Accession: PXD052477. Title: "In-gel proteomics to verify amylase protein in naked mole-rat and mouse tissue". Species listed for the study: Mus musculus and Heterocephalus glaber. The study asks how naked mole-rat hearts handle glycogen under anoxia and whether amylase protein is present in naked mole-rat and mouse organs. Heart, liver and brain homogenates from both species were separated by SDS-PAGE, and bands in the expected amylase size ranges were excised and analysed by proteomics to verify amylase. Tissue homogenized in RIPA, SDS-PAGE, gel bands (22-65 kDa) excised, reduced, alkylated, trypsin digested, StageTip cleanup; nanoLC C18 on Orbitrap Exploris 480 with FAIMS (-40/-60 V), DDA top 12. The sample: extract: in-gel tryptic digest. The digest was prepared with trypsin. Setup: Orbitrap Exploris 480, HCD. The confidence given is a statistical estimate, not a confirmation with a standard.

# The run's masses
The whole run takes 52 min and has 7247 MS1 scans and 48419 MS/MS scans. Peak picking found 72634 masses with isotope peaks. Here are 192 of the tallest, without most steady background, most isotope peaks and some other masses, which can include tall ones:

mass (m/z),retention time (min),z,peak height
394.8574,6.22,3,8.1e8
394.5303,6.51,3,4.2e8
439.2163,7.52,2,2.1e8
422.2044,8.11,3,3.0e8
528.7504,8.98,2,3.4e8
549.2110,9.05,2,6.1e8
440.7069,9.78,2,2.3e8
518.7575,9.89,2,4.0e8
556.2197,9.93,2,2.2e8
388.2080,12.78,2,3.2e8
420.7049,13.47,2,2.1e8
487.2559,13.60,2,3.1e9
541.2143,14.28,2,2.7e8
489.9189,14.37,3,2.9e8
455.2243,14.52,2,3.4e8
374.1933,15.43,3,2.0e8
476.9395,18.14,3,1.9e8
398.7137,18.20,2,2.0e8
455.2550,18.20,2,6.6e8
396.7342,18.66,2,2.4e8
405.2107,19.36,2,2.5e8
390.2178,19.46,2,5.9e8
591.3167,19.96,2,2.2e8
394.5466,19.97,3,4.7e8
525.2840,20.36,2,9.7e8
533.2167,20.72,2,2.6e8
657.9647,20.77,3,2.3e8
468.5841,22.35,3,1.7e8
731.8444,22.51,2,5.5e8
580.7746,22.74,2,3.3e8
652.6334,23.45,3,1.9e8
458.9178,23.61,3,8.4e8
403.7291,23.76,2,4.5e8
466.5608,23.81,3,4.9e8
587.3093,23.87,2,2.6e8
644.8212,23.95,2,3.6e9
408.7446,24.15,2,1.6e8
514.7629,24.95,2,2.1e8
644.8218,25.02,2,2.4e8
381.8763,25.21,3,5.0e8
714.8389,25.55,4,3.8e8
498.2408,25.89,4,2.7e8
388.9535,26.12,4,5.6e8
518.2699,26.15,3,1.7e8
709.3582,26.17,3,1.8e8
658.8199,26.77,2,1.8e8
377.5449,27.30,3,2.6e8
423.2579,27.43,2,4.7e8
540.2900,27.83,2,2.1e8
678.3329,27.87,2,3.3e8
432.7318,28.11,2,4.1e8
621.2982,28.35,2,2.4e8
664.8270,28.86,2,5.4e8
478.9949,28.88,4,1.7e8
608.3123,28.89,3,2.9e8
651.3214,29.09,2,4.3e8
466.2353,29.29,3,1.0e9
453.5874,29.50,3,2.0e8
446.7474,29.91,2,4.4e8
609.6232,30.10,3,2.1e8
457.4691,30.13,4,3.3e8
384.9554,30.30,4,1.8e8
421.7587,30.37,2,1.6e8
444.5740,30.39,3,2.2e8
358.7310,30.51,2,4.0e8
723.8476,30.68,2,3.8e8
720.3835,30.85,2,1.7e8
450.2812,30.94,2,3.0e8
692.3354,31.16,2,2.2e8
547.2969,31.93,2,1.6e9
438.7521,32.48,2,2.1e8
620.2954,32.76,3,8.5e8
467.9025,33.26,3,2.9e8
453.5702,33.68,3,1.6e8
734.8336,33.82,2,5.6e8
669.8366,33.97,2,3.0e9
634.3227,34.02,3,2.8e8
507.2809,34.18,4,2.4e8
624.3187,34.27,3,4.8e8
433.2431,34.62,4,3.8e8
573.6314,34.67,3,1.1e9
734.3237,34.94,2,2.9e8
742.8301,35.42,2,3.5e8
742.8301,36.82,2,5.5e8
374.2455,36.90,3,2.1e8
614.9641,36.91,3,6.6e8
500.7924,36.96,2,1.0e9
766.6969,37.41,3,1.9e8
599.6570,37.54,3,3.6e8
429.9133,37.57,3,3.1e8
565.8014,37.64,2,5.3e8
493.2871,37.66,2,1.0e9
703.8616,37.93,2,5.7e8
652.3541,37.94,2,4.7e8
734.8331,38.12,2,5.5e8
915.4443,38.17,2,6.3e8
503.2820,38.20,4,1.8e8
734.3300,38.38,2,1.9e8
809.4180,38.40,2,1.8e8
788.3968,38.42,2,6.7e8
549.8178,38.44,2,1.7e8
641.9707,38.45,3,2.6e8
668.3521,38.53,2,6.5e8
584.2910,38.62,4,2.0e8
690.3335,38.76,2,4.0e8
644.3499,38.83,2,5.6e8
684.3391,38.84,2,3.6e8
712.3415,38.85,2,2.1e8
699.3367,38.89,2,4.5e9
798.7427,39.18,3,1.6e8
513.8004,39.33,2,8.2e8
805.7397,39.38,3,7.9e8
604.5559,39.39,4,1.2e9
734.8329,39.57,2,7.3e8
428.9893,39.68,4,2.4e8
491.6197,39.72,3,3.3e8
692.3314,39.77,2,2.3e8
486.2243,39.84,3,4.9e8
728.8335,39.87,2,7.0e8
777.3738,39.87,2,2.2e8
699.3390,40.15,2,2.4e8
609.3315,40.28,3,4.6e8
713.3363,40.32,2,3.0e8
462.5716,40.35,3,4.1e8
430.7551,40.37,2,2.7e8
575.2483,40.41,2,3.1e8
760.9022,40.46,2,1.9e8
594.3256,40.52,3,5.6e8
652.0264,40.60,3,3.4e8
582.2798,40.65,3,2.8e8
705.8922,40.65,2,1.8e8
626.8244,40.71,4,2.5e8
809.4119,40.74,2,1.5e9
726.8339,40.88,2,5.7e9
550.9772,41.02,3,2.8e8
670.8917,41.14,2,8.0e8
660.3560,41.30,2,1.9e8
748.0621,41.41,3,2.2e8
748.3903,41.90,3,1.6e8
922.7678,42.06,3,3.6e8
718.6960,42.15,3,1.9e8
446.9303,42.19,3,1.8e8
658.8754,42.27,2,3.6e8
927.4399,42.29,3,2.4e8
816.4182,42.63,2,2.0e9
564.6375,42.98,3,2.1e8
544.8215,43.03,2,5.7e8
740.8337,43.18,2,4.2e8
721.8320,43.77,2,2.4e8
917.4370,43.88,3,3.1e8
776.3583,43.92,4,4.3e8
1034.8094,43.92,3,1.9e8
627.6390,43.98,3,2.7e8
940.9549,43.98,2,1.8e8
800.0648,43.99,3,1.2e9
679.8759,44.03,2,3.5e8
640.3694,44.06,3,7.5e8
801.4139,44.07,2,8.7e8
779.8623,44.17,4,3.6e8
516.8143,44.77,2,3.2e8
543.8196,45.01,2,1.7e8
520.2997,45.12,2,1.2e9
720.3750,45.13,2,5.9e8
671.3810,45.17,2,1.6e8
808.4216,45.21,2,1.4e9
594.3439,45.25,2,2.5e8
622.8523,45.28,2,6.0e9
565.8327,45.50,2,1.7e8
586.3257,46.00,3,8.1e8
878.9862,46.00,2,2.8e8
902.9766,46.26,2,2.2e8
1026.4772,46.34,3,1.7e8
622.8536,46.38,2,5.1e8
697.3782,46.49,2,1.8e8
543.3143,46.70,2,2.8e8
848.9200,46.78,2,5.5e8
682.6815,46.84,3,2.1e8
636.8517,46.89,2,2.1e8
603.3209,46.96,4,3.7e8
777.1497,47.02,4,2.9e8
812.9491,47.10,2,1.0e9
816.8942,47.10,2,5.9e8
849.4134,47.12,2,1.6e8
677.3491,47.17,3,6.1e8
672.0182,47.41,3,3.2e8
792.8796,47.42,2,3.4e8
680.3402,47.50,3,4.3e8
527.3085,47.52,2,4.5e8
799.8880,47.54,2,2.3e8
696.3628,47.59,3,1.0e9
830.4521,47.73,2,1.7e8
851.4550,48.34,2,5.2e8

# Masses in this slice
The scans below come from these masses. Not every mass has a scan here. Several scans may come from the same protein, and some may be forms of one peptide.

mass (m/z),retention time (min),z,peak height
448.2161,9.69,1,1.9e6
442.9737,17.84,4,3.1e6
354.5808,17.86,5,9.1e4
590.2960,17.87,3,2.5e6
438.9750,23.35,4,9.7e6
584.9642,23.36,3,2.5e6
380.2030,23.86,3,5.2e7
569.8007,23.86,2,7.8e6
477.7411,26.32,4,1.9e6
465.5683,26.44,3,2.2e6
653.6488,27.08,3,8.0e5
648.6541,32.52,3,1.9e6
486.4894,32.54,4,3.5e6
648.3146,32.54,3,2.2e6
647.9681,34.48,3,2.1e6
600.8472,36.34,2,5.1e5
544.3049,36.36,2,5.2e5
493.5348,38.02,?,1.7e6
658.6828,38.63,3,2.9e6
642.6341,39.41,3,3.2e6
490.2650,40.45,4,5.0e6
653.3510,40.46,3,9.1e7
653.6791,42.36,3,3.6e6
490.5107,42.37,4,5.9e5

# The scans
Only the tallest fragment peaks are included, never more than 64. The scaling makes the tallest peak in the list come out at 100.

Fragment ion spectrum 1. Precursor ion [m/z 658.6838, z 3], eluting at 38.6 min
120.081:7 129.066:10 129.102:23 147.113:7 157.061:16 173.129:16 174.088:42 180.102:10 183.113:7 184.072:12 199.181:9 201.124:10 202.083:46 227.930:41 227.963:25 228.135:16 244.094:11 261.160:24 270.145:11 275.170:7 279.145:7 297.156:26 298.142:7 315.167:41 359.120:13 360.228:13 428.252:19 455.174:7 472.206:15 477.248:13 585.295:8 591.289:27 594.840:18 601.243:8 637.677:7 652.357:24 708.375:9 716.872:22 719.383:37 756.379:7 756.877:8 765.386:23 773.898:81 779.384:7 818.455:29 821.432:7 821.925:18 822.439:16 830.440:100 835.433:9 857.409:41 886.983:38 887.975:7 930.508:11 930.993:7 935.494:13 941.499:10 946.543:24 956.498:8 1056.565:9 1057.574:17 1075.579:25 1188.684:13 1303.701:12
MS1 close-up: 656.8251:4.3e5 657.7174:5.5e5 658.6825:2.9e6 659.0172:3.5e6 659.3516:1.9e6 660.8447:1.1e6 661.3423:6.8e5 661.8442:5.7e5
Fragment matches:
| m/z | ion |
|---|---|
| 129.102 | y1-H2O |
| 147.113 | y1 |
| 173.129 | internal-SL-CO |
| 174.088 | a2 |
| 183.113 | internal-SL-H2O |
| 184.072 | b2-H2O |
| 201.124 | internal-SL |
| 202.083 | b2 |
| 228.135 | internal-LN |
| 244.094 | internal-NE |
| 275.170 | y2 |
| 297.156 | b3-H2O |
| 298.142 | b3-NH3 |
| 315.167 | b3 |
| 359.120 | internal-NED |
| 428.252 | b4 |
| 472.206 | internal-LNED |
| 477.248 | y3 |
| 591.289 | y4 |
| 594.840 | y9^2 |
| 652.357 | y10^2 |
| 716.872 | y11^2 |
| 719.383 | y5 |
| 765.386 | y12-NH3^2 |
| 773.898 | y12^2 |
| 818.455 | y6 |
| 821.432 | y13-H2O^2 |
| 821.925 | y13-NH3^2 |
| 830.440 | y13^2 |
| 886.983 | y14^2 |
| 930.508 | y15^2 |
| 946.543 | y7 |
| 1057.574 | y8-H2O |
| 1075.579 | y8 |
| 1188.684 | y9 |
| 1303.701 | y10 |
Proposed peptides:
* NSLLNEDLEKVKNW[+15.9949]QK | 0.90
From: Protein kinase C and casein kinase substrate in neurons protein 1 (Pacsin1, Q61644, Mus musculus)

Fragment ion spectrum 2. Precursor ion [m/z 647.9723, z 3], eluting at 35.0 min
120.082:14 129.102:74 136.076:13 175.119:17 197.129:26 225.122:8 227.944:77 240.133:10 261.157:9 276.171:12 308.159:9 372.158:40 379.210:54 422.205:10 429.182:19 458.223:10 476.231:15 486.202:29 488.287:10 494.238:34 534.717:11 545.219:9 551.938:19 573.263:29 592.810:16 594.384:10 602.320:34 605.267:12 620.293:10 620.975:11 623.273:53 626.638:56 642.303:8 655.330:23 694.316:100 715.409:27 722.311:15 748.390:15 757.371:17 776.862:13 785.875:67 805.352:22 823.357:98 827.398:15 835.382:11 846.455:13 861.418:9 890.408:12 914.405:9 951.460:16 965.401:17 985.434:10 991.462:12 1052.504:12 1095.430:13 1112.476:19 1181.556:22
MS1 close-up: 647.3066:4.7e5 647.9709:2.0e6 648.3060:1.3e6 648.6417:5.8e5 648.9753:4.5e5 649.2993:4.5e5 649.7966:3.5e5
Fragment matches:
| m/z | ion |
|---|---|
| 120.082 | immonium F |
| 175.119 | y1 |
| 197.129 | a2 |
| 225.122 | b2 |
| 276.171 | internal-FK |
| 308.159 | b3-CH4SO |
| 372.158 | b3 |
| 379.210 | y3 |
| 422.205 | b5-CH4SO |
| 429.182 | b4 |
| 458.223 | internal-KEAE |
| 476.231 | y8^2 |
| 486.202 | b5 |
| 494.238 | y4 |
| 573.263 | y15^3 |
| 605.267 | y5-H2O |
| 623.273 | y5 |
| 626.638 | p-CH4SO^3 |
| 642.303 | p-NH3^3 |
| 655.330 | y11^2 |
| 694.316 | y6 |
| 757.371 | y13^2 |
| 776.862 | y14-H2O^2 |
| 785.875 | y14^2 |
| 805.352 | y7-H2O |
| 823.357 | y7 |
| 890.408 | b8 |
| 951.460 | y8 |
| 991.462 | b9 |
| 1052.504 | y9 |
| 1181.556 | y10 |
Proposed peptides:
* [-17.0265]-QIM[+15.9949]GGFKETKEAEDGFR | 0.99
From: Protein kinase C and casein kinase substrate in neurons protein 1 (Pacsin1, Q61644, Mus musculus)

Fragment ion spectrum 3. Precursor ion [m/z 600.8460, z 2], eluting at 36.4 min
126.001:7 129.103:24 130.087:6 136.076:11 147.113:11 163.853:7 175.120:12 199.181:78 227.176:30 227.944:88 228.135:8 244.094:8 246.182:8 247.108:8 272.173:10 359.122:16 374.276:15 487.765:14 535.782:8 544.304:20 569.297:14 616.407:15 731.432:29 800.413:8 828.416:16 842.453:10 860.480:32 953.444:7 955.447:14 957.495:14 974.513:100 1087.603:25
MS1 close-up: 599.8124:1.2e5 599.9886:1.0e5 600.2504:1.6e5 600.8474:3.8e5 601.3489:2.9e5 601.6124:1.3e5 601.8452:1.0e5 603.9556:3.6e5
Fragment matches:
| m/z | ion |
|---|---|
| 129.103 | y1-H2O |
| 130.087 | y1-NH3 |
| 147.113 | y1 |
| 199.181 | a2 |
| 227.176 | b2 |
| 228.135 | internal-LN |
| 244.094 | internal-NE |
| 246.182 | y2 |
| 359.122 | internal-NED |
| 374.276 | y3 |
| 487.765 | y8^2 |
| 544.304 | y9^2 |
| 616.407 | y5 |
| 731.432 | y6 |
| 842.453 | y7-H2O |
| 860.480 | y7 |
| 957.495 | y8-NH3 |
| 974.513 | y8 |
| 1087.603 | y9 |
Proposed peptides:
* LLNEDLEKVK | 0.99
From: Protein kinase C and casein kinase substrate in neurons protein 1 (Pacsin1, Q61644, Mus musculus)

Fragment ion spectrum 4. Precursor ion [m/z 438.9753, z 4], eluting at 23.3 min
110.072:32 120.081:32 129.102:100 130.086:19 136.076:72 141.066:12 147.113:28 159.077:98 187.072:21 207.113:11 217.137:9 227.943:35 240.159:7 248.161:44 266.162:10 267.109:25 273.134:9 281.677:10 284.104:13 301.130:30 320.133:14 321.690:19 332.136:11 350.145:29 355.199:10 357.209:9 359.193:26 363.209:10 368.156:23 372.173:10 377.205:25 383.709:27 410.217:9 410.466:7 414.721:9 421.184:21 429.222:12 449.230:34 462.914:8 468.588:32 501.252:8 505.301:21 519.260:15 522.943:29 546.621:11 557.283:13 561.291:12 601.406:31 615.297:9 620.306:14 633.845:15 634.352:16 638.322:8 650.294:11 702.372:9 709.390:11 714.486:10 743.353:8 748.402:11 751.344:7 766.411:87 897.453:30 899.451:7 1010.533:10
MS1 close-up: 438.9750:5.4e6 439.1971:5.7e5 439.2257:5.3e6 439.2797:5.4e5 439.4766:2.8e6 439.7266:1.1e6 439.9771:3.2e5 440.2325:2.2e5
Fragment matches:
| m/z | ion |
|---|---|
| 110.072 | immonium H |
| 120.081 | immonium F |
| 129.102 | y1-H2O |
| 130.086 | y1-NH3 |
| 136.076 | immonium Y |
| 147.113 | y1 |
| 159.077 | a2 |
| 187.072 | b2 |
| 248.161 | y2 |
| 266.162 | internal-HK |
| 273.134 | internal-YH-CO |
| 301.130 | internal-YH |
| 355.199 | y6^2 |
| 359.193 | y3-H2O |
| 377.205 | y3 |
| 383.709 | y7^2 |
| 410.217 | y14^4 |
| 410.466 | y14^4+i |
| 429.222 | internal-YHK |
| 449.230 | y8^2 |
| 468.588 | y12^3 |
| 505.301 | y4 |
| 522.943 | y13^3 |
| 546.621 | y14^3 |
| 557.283 | internal-YHKQ |
| 561.291 | y10-NH3^2 |
| 615.297 | b5 |
| 633.845 | y11^2 |
| 634.352 | y5-H2O |
| 702.372 | y12^2 |
| 709.390 | y6 |
| 743.353 | b6 |
| 748.402 | y7-H2O |
| 766.411 | y7 |
| 897.453 | y8 |
| 1010.533 | y9 |
Proposed peptides:
* DAYHKQIMGGFKETK | 0.99
From: Protein kinase C and casein kinase substrate in neurons protein 1 (Pacsin1, Q61644, Mus musculus)

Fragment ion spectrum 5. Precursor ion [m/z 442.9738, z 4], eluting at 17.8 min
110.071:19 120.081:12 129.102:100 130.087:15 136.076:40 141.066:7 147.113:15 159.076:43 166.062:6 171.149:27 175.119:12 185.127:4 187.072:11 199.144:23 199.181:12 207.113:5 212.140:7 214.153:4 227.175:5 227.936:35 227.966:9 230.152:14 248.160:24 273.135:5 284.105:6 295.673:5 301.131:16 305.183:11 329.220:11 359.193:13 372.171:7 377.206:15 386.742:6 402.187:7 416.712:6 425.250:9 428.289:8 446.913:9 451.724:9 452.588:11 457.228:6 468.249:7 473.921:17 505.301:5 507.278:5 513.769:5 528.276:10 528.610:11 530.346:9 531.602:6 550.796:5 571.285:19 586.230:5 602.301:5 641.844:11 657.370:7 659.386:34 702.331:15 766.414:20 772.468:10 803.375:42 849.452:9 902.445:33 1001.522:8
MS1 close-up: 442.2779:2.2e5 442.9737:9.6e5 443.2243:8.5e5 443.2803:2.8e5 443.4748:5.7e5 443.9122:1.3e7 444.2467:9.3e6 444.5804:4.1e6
Compared with scan 4, the neutral mass is about 15.99 Da heavier. Shared peaks include that scan's b2, y1, y2, y3, y4 and y7. Shifted by that mass, divided by the ion's charge: that scan's y8^2 to 457.228, y11^2 to 641.844, y12^3 to 473.921, y13^3 to 528.276.
Fragment matches:
| m/z | ion |
|---|---|
| 110.071 | immonium H |
| 120.081 | immonium F |
| 129.102 | y1-H2O |
| 130.087 | y1-NH3 |
| 136.076 | immonium Y |
| 147.113 | y1 |
| 159.076 | a2 |
| 187.072 | b2 |
| 230.152 | y2-H2O |
| 248.160 | y2 |
| 359.193 | y3-H2O |
| 372.171 | internal-AYH |
| 377.206 | y3 |
| 457.228 | y8^2 |
| 473.921 | y12^3 |
| 505.301 | y4 |
| 513.769 | y9^2 |
| 528.276 | y13^3 |
| 528.610 | y13^3+i |
| 641.844 | y11^2 |
| 766.414 | y7 |
| 803.375 | b14-NH3^2 |
| 849.452 | y8-CH4SO |
Proposed peptides:
* DAYHKQIM[+15.9949]GGFKETK | 0.99
From: Protein kinase C and casein kinase substrate in neurons protein 1 (Pacsin1, Q61644, Mus musculus)
Probable second peptide in the scan: TKVVVTMEHSAK, charge 3, m/z 443.91; its peaks: y3 305.183, b3 329.220, b4 428.289, y5 571.285, y6 702.331, y8 902.445

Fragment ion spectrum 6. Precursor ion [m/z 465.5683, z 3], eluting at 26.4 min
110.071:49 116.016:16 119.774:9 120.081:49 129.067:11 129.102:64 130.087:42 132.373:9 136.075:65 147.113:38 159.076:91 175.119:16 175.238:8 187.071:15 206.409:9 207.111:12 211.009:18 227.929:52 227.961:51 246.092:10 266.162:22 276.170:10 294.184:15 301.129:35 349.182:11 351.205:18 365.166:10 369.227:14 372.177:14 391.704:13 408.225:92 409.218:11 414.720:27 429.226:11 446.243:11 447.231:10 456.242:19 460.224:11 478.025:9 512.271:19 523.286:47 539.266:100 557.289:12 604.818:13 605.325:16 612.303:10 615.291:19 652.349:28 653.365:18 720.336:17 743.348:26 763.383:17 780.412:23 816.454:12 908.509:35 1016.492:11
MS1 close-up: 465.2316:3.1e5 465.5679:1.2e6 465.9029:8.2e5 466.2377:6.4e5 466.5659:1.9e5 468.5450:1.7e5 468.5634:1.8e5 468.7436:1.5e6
Against scan 4, the neutral mass is about 358.19 Da lighter. Recurring here: that scan's b2, b5, b6 and y1. Shifted by that mass, divided by the ion's charge: that scan's y6 to 351.205 (y3 here), y7 to 408.225 (y4 here), y8 to 539.266 (y5 here), y9 to 652.349 (y6 here), y12^2 to 523.286 (y9^2 here).
Fragment matches:
| m/z | ion |
|---|---|
| 110.071 | immonium H |
| 120.081 | immonium F |
| 129.102 | y1-H2O |
| 130.087 | y1-NH3 |
| 136.075 | immonium Y |
| 147.113 | y1 |
| 159.076 | a2 |
| 187.071 | b2 |
| 246.092 | internal-MGG |
| 266.162 | internal-HK |
| 276.170 | y2-H2O |
| 294.184 | y2 |
| 301.129 | internal-YH |
| 351.205 | y3 |
| 372.177 | b6^2 |
| 408.225 | y4 |
| 429.226 | internal-YHK |
| 446.243 | y8-NH3^2 |
| 523.286 | y9^2 |
| 539.266 | y5 |
| 557.289 | internal-YHKQ |
| 604.818 | y10^2 |
| 615.291 | b5 |
| 652.349 | y6 |
| 743.348 | b6 |
| 763.383 | y7-NH3 |
| 780.412 | y7 |
| 908.509 | y8 |
Proposed peptides:
* DAYHKQIMGGFK | 0.99
From: Protein kinase C and casein kinase substrate in neurons protein 1 (Pacsin1, Q61644, Mus musculus)

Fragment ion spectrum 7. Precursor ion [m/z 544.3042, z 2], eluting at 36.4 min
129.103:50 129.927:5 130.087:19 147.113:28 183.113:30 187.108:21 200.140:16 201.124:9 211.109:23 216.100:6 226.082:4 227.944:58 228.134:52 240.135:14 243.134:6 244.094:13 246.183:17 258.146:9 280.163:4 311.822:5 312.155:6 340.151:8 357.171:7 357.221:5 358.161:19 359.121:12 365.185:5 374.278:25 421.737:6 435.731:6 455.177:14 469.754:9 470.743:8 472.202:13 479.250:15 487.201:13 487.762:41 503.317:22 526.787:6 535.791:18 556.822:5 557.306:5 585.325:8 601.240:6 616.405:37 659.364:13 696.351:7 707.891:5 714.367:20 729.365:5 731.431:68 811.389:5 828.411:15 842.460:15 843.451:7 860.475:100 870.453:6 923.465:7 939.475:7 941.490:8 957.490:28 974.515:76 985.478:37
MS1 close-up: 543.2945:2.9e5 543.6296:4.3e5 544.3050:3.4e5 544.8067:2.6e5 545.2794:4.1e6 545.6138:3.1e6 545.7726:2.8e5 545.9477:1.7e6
Against scan 3, this peptide measures about 113.08 Da lighter. The two peak together, so the shorter may have broken off the longer in the ion source. The peaks in common include scan 3's y1, y2, y3, y5, y6, y7, y8 and y8^2.
Fragment matches:
| m/z | ion |
|---|---|
| 129.103 | y1-H2O |
| 130.087 | y1-NH3 |
| 147.113 | y1 |
| 200.140 | a2 |
| 211.109 | b2-NH3 |
| 216.100 | internal-NE-CO |
| 226.082 | internal-NE-H2O |
| 228.134 | b2 |
| 240.135 | internal-EK-H2O |
| 243.134 | internal-LE |
| 244.094 | internal-NE |
| 246.183 | y2 |
| 258.146 | internal-EK |
| 340.151 | b3-NH3 |
| 357.171 | b3 |
| 358.161 | internal-EDL |
| 359.121 | internal-NED |
| 374.278 | y3 |
| 421.737 | y7-H2O^2 |
| 455.177 | b4-NH3 |
| 472.202 | b4 |
| 479.250 | y8-NH3^2 |
| 487.201 | internal-EDLE |
| 487.762 | y8^2 |
| 503.317 | y4 |
| 535.791 | p-NH3^2 |
| 616.405 | y5 |
| 731.431 | y6 |
| 842.460 | y7-H2O |
| 843.451 | y7-NH3 |
| 860.475 | y7 |
| 941.490 | b8 |
| 957.490 | y8-NH3 |
| 974.515 | y8 |
Proposed peptides:
* LNEDLEKVK | 0.99
From: Protein kinase C and casein kinase substrate in neurons protein 1 (Pacsin1, Q61644, Mus musculus)

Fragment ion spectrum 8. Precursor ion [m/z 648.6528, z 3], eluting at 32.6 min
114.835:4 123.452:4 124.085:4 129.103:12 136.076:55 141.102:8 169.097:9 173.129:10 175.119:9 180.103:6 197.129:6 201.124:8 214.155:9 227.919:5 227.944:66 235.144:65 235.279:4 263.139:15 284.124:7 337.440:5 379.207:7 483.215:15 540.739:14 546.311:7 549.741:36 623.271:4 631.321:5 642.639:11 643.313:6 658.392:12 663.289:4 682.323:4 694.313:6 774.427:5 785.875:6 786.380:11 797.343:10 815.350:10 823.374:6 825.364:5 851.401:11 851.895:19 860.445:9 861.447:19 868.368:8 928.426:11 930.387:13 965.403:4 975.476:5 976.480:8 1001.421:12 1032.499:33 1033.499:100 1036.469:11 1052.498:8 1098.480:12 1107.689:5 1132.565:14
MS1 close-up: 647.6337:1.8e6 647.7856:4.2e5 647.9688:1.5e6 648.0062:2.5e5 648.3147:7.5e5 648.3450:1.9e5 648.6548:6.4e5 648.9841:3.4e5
Fragment matches:
| m/z | ion |
|---|---|
| 175.119 | y1 |
| 214.155 | a2 |
| 379.207 | y3 |
| 623.271 | y5 |
| 642.639 | p-NH3^3 |
| 694.313 | y6 |
| 785.875 | y14^2 |
| 786.380 | y14^2+i |
| 851.401 | y15^2 |
| 851.895 | y15^2+i |
| 1052.498 | y9 |
Proposed peptides:
* QIMGGFKETKEAEDGFR selected as M+1 | 0.85
* none of these | 0.15
From: Protein kinase C and casein kinase substrate in neurons protein 1 (Pacsin1, Q61644, Mus musculus)

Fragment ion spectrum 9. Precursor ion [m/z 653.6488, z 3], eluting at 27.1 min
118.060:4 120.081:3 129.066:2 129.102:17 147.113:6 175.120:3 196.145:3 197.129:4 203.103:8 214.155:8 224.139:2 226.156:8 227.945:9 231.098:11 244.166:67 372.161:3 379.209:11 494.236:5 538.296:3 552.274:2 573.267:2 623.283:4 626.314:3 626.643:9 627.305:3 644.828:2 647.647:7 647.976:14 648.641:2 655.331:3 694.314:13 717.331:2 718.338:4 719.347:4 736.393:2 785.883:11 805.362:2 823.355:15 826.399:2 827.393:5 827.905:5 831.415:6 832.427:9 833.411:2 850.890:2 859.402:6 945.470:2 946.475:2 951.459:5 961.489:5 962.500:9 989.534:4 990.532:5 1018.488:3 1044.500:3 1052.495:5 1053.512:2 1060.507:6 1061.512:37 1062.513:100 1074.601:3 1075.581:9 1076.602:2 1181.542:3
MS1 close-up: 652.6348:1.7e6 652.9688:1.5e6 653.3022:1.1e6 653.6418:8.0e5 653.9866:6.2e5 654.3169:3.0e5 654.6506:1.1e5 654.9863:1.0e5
Against scan 2, this peptide measures about 17.03 Da heavier. Recurring here: scan 2's y6, y7, y8, y9, y10, y11^2, y14^2 and y15^3.
Fragment matches:
| m/z | ion |
|---|---|
| 120.081 | immonium F |
| 175.120 | y1 |
| 214.155 | a2 |
| 224.139 | b2-H2O |
| 372.161 | b3-NH3 |
| 379.209 | y3 |
| 494.236 | y4 |
| 573.267 | y15^3 |
| 623.283 | y5 |
| 647.647 | p-H2O^3 |
| 647.976 | p-NH3^3 |
| 655.331 | y11^2 |
| 694.314 | y6 |
| 785.883 | y14^2 |
| 805.362 | y7-H2O |
| 823.355 | y7 |
| 850.890 | y15-NH3^2 |
| 859.402 | y15^2 |
| 951.459 | y8 |
| 1052.495 | y9 |
| 1181.542 | y10 |
Proposed peptides:
* QIM[+15.9949]GGFKETKEAEDGFR | 0.99
From: Protein kinase C and casein kinase substrate in neurons protein 1 (Pacsin1, Q61644, Mus musculus)

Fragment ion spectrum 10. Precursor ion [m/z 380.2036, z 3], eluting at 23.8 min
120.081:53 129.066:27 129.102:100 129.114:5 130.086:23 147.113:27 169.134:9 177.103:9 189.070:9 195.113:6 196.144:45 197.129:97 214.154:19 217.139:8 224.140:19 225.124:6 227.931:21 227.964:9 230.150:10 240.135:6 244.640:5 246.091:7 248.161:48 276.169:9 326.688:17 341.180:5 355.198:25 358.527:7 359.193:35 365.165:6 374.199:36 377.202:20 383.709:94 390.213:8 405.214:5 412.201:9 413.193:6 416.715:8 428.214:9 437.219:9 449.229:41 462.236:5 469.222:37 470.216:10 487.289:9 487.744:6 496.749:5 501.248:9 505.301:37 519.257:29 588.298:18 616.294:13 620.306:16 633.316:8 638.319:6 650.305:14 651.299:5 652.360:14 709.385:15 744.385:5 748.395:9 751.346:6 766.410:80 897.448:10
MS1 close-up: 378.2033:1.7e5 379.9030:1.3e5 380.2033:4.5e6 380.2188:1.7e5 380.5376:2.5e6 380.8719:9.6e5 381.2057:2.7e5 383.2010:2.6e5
Against scan 4, the neutral mass is about 614.28 Da lighter. The peaks in common include that scan's y3, y4, y6, y6^2, y7, y7^2, y8 and y8^2.
Fragment matches:
| m/z | ion |
|---|---|
| 120.081 | immonium F |
| 129.102 | y1-H2O |
| 130.086 | y1-NH3 |
| 147.113 | y1 |
| 189.070 | internal-MG |
| 214.154 | a2 |
| 224.140 | b2-H2O |
| 225.124 | b2-NH3 |
| 230.150 | y2-H2O |
| 244.640 | y4-NH3^2 |
| 246.091 | internal-MGG |
| 248.161 | y2 |
| 276.169 | internal-FK |
| 326.688 | y5^2 |
| 355.198 | y6^2 |
| 359.193 | y3-H2O |
| 374.199 | p-H2O^3 |
| 377.202 | y3 |
| 383.709 | y7^2 |
| 390.213 | internal-GGFK |
| 405.214 | internal-FKE |
| 412.201 | b4-H2O |
| 413.193 | b4-NH3 |
| 437.219 | b8-H2O^2 |
| 449.229 | y8^2 |
| 462.236 | internal-GFKE |
| 469.222 | b5-H2O |
| 470.216 | b5-NH3 |
| 487.289 | y4-H2O |
| 487.744 | b9-H2O^2 |
| 496.749 | b9^2 |
| 505.301 | y4 |
| 616.294 | b6-H2O |
| 652.360 | y5 |
| 709.385 | y6 |
| 744.385 | b7-H2O |
| 748.395 | y7-H2O |
| 766.410 | y7 |
| 897.448 | y8 |
Proposed peptides:
* QIMGGFKETK | 0.99
From: Protein kinase C and casein kinase substrate in neurons protein 1 (Pacsin1, Q61644, Mus musculus)

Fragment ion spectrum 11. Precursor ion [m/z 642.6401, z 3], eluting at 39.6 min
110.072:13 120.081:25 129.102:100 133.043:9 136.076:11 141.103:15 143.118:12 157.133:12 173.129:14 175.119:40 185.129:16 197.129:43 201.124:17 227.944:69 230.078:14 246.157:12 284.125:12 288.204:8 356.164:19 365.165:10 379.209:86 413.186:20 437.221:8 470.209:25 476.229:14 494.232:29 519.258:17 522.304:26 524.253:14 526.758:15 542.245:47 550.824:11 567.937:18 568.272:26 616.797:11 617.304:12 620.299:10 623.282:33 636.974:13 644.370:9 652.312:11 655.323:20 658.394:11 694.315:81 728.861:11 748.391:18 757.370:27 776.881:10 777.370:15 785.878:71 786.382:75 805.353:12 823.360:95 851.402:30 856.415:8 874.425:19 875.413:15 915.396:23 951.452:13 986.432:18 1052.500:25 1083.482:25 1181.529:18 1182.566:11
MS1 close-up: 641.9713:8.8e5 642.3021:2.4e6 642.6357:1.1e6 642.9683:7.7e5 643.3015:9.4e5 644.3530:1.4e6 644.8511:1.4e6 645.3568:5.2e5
Compared with scan 2, the neutral mass is about 16.00 Da lighter. The peaks in common include that scan's y6, y7, y8, y8^2, y9, y11^2, y13^2 and y14^2. Moved by the same mass, divided by the ion's charge: scan 2's b3 to 356.164, b4 to 413.186, b5 to 470.209, b8 to 874.425, y15^3 to 567.937.
Fragment matches:
| m/z | ion |
|---|---|
| 120.081 | immonium F |
| 175.119 | y1 |
| 197.129 | a2 |
| 356.164 | b3 |
| 379.209 | y3 |
| 413.186 | b4 |
| 470.209 | b5 |
| 476.229 | y8^2 |
| 494.232 | y4 |
| 524.253 | y14^3 |
| 526.758 | y9^2 |
| 567.937 | y15^3 |
| 568.272 | y15^3+i |
| 616.797 | b11^2 |
| 617.304 | b11^2+i |
| 623.282 | y5 |
| 636.974 | p-NH3^3 |
| 652.312 | b12^2 |
| 655.323 | y11^2 |
| 694.315 | y6 |
| 728.861 | y12^2 |
| 757.370 | y13^2 |
| 776.881 | y14-H2O^2 |
| 777.370 | y14-NH3^2 |
| 785.878 | y14^2 |
| 786.382 | y14^2+i |
| 805.353 | y7-H2O |
| 823.360 | y7 |
| 851.402 | y15^2 |
| 856.415 | b8-H2O |
| 874.425 | b8 |
| 951.452 | y8 |
| 1052.500 | y9 |
| 1181.529 | y10 |
Proposed peptides:
* [-17.0265]-QIMGGFKETKEAEDGFR | 0.99
From: Protein kinase C and casein kinase substrate in neurons protein 1 (Pacsin1, Q61644, Mus musculus)

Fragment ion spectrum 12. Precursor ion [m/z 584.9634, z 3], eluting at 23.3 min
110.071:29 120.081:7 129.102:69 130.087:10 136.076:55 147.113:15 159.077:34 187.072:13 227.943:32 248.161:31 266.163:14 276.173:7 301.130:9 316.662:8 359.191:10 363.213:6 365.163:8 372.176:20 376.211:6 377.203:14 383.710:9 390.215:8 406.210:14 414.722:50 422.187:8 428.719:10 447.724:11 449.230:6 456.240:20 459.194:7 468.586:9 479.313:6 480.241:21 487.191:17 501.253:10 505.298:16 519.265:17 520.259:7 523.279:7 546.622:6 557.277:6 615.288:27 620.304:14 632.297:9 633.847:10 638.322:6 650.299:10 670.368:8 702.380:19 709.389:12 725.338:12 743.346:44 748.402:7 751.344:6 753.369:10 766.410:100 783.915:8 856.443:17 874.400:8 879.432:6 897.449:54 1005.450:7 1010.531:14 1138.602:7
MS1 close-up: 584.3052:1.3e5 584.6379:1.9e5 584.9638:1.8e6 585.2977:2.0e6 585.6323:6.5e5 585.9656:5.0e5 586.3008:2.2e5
The same neutral mass as scan 4, at another charge and at about the same time. The peaks in common include scan 4's y7^2, y8, y8^2, y9, y11^2, y12^2, y12^3 and y14^3.
Fragment matches:
| m/z | ion |
|---|---|
| 110.071 | immonium H |
| 120.081 | immonium F |
| 129.102 | y1-H2O |
| 130.087 | y1-NH3 |
| 136.076 | immonium Y |
| 147.113 | y1 |
| 159.077 | a2 |
| 187.072 | b2 |
| 248.161 | y2 |
| 266.163 | internal-HK |
| 276.173 | internal-FK |
| 301.130 | internal-YH |
| 359.191 | y3-H2O |
| 372.176 | b6^2 |
| 377.203 | y3 |
| 383.710 | y7^2 |
| 390.215 | internal-GGFK |
| 428.719 | b7^2 |
| 449.230 | y8^2 |
| 468.586 | y12^3 |
| 487.191 | b4 |
| 505.298 | y4 |
| 546.622 | y14^3 |
| 615.288 | b5 |
| 633.847 | y11^2 |
| 702.380 | y12^2 |
| 709.389 | y6 |
| 725.338 | b6-H2O |
| 743.346 | b6 |
| 748.402 | y7-H2O |
| 753.369 | b13^2 |
| 766.410 | y7 |
| 783.915 | y13^2 |
| 856.443 | b7 |
| 879.432 | y8-H2O |
| 897.449 | y8 |
| 1010.531 | y9 |
| 1138.602 | y10 |
Proposed peptides:
* DAYHKQIMGGFKETK | 0.99
From: Protein kinase C and casein kinase substrate in neurons protein 1 (Pacsin1, Q61644, Mus musculus)

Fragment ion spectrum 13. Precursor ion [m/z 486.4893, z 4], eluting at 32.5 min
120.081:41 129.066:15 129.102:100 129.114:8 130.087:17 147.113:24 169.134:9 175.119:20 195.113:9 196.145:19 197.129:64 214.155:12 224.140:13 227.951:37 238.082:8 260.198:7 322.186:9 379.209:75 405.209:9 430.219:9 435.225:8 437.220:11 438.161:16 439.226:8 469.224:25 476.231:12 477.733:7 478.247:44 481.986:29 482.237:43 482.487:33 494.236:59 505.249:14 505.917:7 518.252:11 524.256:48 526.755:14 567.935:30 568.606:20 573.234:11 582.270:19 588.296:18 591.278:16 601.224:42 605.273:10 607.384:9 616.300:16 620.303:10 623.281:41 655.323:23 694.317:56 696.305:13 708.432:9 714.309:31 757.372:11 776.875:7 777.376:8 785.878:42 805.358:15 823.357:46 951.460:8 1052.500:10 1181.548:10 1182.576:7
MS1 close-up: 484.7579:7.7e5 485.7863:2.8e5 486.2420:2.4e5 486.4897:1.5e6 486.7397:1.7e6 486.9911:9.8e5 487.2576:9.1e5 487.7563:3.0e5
Compared with scan 9, the neutral mass is about 16.00 Da lighter. Recurring here: scan 9's y5, y6, y7, y8, y9, y10, y11^2 and y14^2. Shifted by that mass, divided by the ion's charge: that scan's y15^3 to 567.935.
Fragment matches:
| m/z | ion |
|---|---|
| 120.081 | immonium F |
| 129.114 | immonium R |
| 175.119 | y1 |
| 214.155 | a2 |
| 224.140 | b2-H2O |
| 322.186 | y2 |
| 379.209 | y3 |
| 437.220 | y11^3 |
| 469.224 | b5-H2O |
| 476.231 | y8^2 |
| 481.986 | p-H2O^4 |
| 482.237 | p-NH3^4 |
| 482.487 | p-NH3^4+i |
| 494.236 | y4 |
| 505.249 | y13^3 |
| 524.256 | y14^3 |
| 526.755 | y9^2 |
| 567.935 | y15^3 |
| 582.270 | y10-H2O^2 |
| 591.278 | y10^2 |
| 605.273 | y5-H2O |
| 616.300 | b6-H2O |
| 623.281 | y5 |
| 655.323 | y11^2 |
| 694.317 | y6 |
| 757.372 | y13^2 |
| 776.875 | y14-H2O^2 |
| 777.376 | y14-NH3^2 |
| 785.878 | y14^2 |
| 805.358 | y7-H2O |
| 823.357 | y7 |
| 951.460 | y8 |
| 1052.500 | y9 |
| 1181.548 | y10 |
Proposed peptides:
* QIMGGFKETKEAEDGFR | 0.99
From: Protein kinase C and casein kinase substrate in neurons protein 1 (Pacsin1, Q61644, Mus musculus)

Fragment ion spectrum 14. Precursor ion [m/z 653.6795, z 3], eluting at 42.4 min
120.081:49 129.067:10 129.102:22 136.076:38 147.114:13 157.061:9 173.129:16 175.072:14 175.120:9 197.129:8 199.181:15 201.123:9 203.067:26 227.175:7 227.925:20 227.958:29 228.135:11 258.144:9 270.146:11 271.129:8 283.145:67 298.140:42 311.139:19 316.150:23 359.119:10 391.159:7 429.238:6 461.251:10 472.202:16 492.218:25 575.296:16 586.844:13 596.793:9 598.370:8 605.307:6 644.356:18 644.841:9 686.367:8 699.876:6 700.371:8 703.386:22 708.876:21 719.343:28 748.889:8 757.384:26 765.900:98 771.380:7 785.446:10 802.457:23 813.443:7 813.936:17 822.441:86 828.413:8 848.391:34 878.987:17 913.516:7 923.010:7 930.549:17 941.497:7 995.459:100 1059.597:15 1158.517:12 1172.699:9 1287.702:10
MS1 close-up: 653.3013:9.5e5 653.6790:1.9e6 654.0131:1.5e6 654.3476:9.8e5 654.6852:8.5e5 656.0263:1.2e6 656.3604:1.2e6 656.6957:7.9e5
Fragment matches:
| m/z | ion |
|---|---|
| 129.102 | y1-H2O |
| 147.114 | y1 |
| 173.129 | internal-SL-CO |
| 175.072 | a2 |
| 199.181 | internal-LL-CO |
| 201.123 | internal-SL |
| 203.067 | b2 |
| 227.175 | internal-LL |
| 228.135 | internal-LN |
| 258.144 | y2-NH3 |
| 298.140 | b3-H2O |
| 316.150 | b3 |
| 359.119 | internal-NED |
| 429.238 | b4 |
| 461.251 | y3 |
| 472.202 | internal-LNED |
| 575.296 | y4 |
| 586.844 | y9^2 |
| 644.356 | y10^2 |
| 686.367 | y5-NH3 |
| 699.876 | y11-H2O^2 |
| 700.371 | y11-NH3^2 |
| 703.386 | y5 |
| 708.876 | y11^2 |
| 757.384 | y12-NH3^2 |
| 765.900 | y12^2 |
| 785.446 | y6-NH3 |
| 802.457 | y6 |
| 813.443 | y13-H2O^2 |
| 813.936 | y13-NH3^2 |
| 822.441 | y13^2 |
| 878.987 | y14^2 |
| 913.516 | y7-NH3 |
| 930.549 | y7 |
| 1059.597 | y8 |
| 1172.699 | y9 |
| 1287.702 | y10 |
Proposed peptides:
* N[+0.9840]SLLNEDLEKVKNWQK | 0.98
From: Protein kinase C and casein kinase substrate in neurons protein 1 (Pacsin1, Q61644, Mus musculus)

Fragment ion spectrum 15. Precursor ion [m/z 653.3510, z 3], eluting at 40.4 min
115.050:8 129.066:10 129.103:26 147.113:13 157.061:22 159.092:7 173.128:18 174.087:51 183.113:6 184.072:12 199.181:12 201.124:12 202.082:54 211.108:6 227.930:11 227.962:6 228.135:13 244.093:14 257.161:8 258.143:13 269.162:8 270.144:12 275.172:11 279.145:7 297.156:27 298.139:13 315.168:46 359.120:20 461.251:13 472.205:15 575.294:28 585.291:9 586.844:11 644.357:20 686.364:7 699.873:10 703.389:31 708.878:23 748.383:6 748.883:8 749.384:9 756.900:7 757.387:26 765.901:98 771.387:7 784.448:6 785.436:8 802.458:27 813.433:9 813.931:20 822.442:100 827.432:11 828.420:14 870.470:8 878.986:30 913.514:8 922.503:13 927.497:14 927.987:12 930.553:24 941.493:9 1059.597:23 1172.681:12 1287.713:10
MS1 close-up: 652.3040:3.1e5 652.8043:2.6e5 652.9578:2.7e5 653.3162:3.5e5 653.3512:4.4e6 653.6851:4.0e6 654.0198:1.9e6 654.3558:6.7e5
Against scan 14, the neutral mass is about 0.99 Da lighter. Recurring here: that scan's y9, y9^2, y10, y10^2, y11^2, y12^2, y13^2 and y14^2. Moved by the same mass: scan 14's b2 to 202.082, b3 to 315.168.
Fragment matches:
| m/z | ion |
|---|---|
| 129.103 | y1-H2O |
| 147.113 | y1 |
| 159.092 | immonium W |
| 173.128 | internal-SL-CO |
| 174.087 | a2 |
| 183.113 | internal-SL-H2O |
| 184.072 | b2-H2O |
| 201.124 | internal-SL |
| 202.082 | b2 |
| 228.135 | internal-LN |
| 244.093 | internal-NE |
| 257.161 | y2-H2O |
| 258.143 | y2-NH3 |
| 275.172 | y2 |
| 297.156 | b3-H2O |
| 298.139 | b3-NH3 |
| 315.168 | b3 |
| 359.120 | internal-NED |
| 461.251 | y3 |
| 472.205 | internal-LNED |
| 575.294 | y4 |
| 586.844 | y9^2 |
| 644.357 | y10^2 |
| 686.364 | y5-NH3 |
| 699.873 | y11-H2O^2 |
| 703.389 | y5 |
| 708.878 | y11^2 |
| 756.900 | y12-H2O^2 |
| 757.387 | y12-NH3^2 |
| 765.901 | y12^2 |
| 785.436 | y6-NH3 |
| 802.458 | y6 |
| 813.433 | y13-H2O^2 |
| 813.931 | y13-NH3^2 |
| 822.442 | y13^2 |
| 870.470 | y14-NH3^2 |
| 878.986 | y14^2 |
| 922.503 | y15^2 |
| 930.553 | y7 |
| 1059.597 | y8 |
| 1172.681 | y9 |
| 1287.713 | y10 |
Proposed peptides:
* NSLLNEDLEKVKNWQK | 0.99
From: Protein kinase C and casein kinase substrate in neurons protein 1 (Pacsin1, Q61644, Mus musculus)

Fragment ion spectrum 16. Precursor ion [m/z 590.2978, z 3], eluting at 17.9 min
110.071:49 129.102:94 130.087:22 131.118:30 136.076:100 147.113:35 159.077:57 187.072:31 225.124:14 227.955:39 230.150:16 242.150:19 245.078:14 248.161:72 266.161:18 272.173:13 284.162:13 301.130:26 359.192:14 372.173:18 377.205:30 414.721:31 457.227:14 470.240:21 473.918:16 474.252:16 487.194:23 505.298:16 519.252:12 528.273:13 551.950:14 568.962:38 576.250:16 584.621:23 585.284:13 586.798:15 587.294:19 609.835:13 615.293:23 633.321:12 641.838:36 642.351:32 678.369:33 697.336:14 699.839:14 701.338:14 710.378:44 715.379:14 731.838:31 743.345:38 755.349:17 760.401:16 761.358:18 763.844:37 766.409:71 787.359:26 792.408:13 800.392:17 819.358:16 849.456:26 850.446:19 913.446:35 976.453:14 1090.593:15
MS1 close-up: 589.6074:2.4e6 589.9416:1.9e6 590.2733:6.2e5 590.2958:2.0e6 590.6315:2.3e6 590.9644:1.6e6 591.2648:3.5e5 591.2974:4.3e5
Same neutral mass as scan 5, at another charge and at about the same time. The peaks in common include scan 5's y2, y3, y4, y7, y8^2, y11^2, y12^3 and y13^3.
Fragment matches:
| m/z | ion |
|---|---|
| 110.071 | immonium H |
| 129.102 | y1-H2O |
| 130.087 | y1-NH3 |
| 136.076 | immonium Y |
| 147.113 | y1 |
| 159.077 | a2 |
| 187.072 | b2 |
| 230.150 | y2-H2O |
| 242.150 | internal-QI |
| 248.161 | y2 |
| 266.161 | internal-HK |
| 301.130 | internal-YH |
| 359.192 | y3-H2O |
| 372.173 | b6^2 |
| 377.205 | y3 |
| 457.227 | y8^2 |
| 473.918 | y12^3 |
| 474.252 | y12^3+i |
| 487.194 | b4 |
| 505.298 | y4 |
| 528.273 | y13^3 |
| 551.950 | y14^3 |
| 568.962 | p-CH4SO^3 |
| 584.621 | p-NH3^3 |
| 587.294 | a5 |
| 615.293 | b5 |
| 641.838 | y11^2 |
| 710.378 | y12^2 |
| 743.345 | b6 |
| 761.358 | b13^2 |
| 766.409 | y7 |
| 913.446 | y8 |
| 1090.593 | y10-CH4SO |
Proposed peptides:
* DAYHKQIM[+15.9949]GGFKETK | 0.99
From: Protein kinase C and casein kinase substrate in neurons protein 1 (Pacsin1, Q61644, Mus musculus)

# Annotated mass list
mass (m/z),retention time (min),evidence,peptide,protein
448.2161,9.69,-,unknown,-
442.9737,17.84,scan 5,DAYHKQIM[+15.9949]GGFKETK,Pacsin1
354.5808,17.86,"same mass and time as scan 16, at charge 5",DAYHKQIM[+15.9949]GGFKETK,Pacsin1
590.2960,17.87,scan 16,DAYHKQIM[+15.9949]GGFKETK,Pacsin1
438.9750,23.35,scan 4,DAYHKQIMGGFKETK,Pacsin1
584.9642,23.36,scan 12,DAYHKQIMGGFKETK,Pacsin1
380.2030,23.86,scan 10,QIMGGFKETK,Pacsin1
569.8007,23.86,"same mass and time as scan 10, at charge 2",QIMGGFKETK,Pacsin1
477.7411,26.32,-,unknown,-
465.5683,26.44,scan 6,DAYHKQIMGGFK,Pacsin1
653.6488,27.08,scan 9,QIM[+15.9949]GGFKETKEAEDGFR,Pacsin1
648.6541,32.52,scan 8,QIMGGFKETKEAEDGFR selected as M+1,Pacsin1
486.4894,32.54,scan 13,QIMGGFKETKEAEDGFR,Pacsin1
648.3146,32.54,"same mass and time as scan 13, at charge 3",QIMGGFKETKEAEDGFR,Pacsin1
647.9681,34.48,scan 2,[-17.0265]-QIM[+15.9949]GGFKETKEAEDGFR,Pacsin1
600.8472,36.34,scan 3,LLNEDLEKVK,Pacsin1
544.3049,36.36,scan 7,LNEDLEKVK,Pacsin1
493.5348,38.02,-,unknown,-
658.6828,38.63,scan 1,NSLLNEDLEKVKNW[+15.9949]QK,Pacsin1
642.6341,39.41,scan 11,[-17.0265]-QIMGGFKETKEAEDGFR,Pacsin1
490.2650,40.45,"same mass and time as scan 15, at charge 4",NSLLNEDLEKVKNWQK,Pacsin1
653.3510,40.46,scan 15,NSLLNEDLEKVKNWQK,Pacsin1
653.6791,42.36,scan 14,N[+0.9840]SLLNEDLEKVKNWQK,Pacsin1
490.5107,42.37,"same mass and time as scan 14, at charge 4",N[+0.9840]SLLNEDLEKVKNWQK,Pacsin1

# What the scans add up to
- Scans 1, 2, 3, 4, 5, 6, 7, 8, 9, 10, 11, 12, 13, 14, 15 and 16: 7 peptides of Protein kinase C and casein kinase substrate in neurons protein 1 (Pacsin1, Q61644, Mus musculus). These scans cover residues 100-137 of its 441 residues.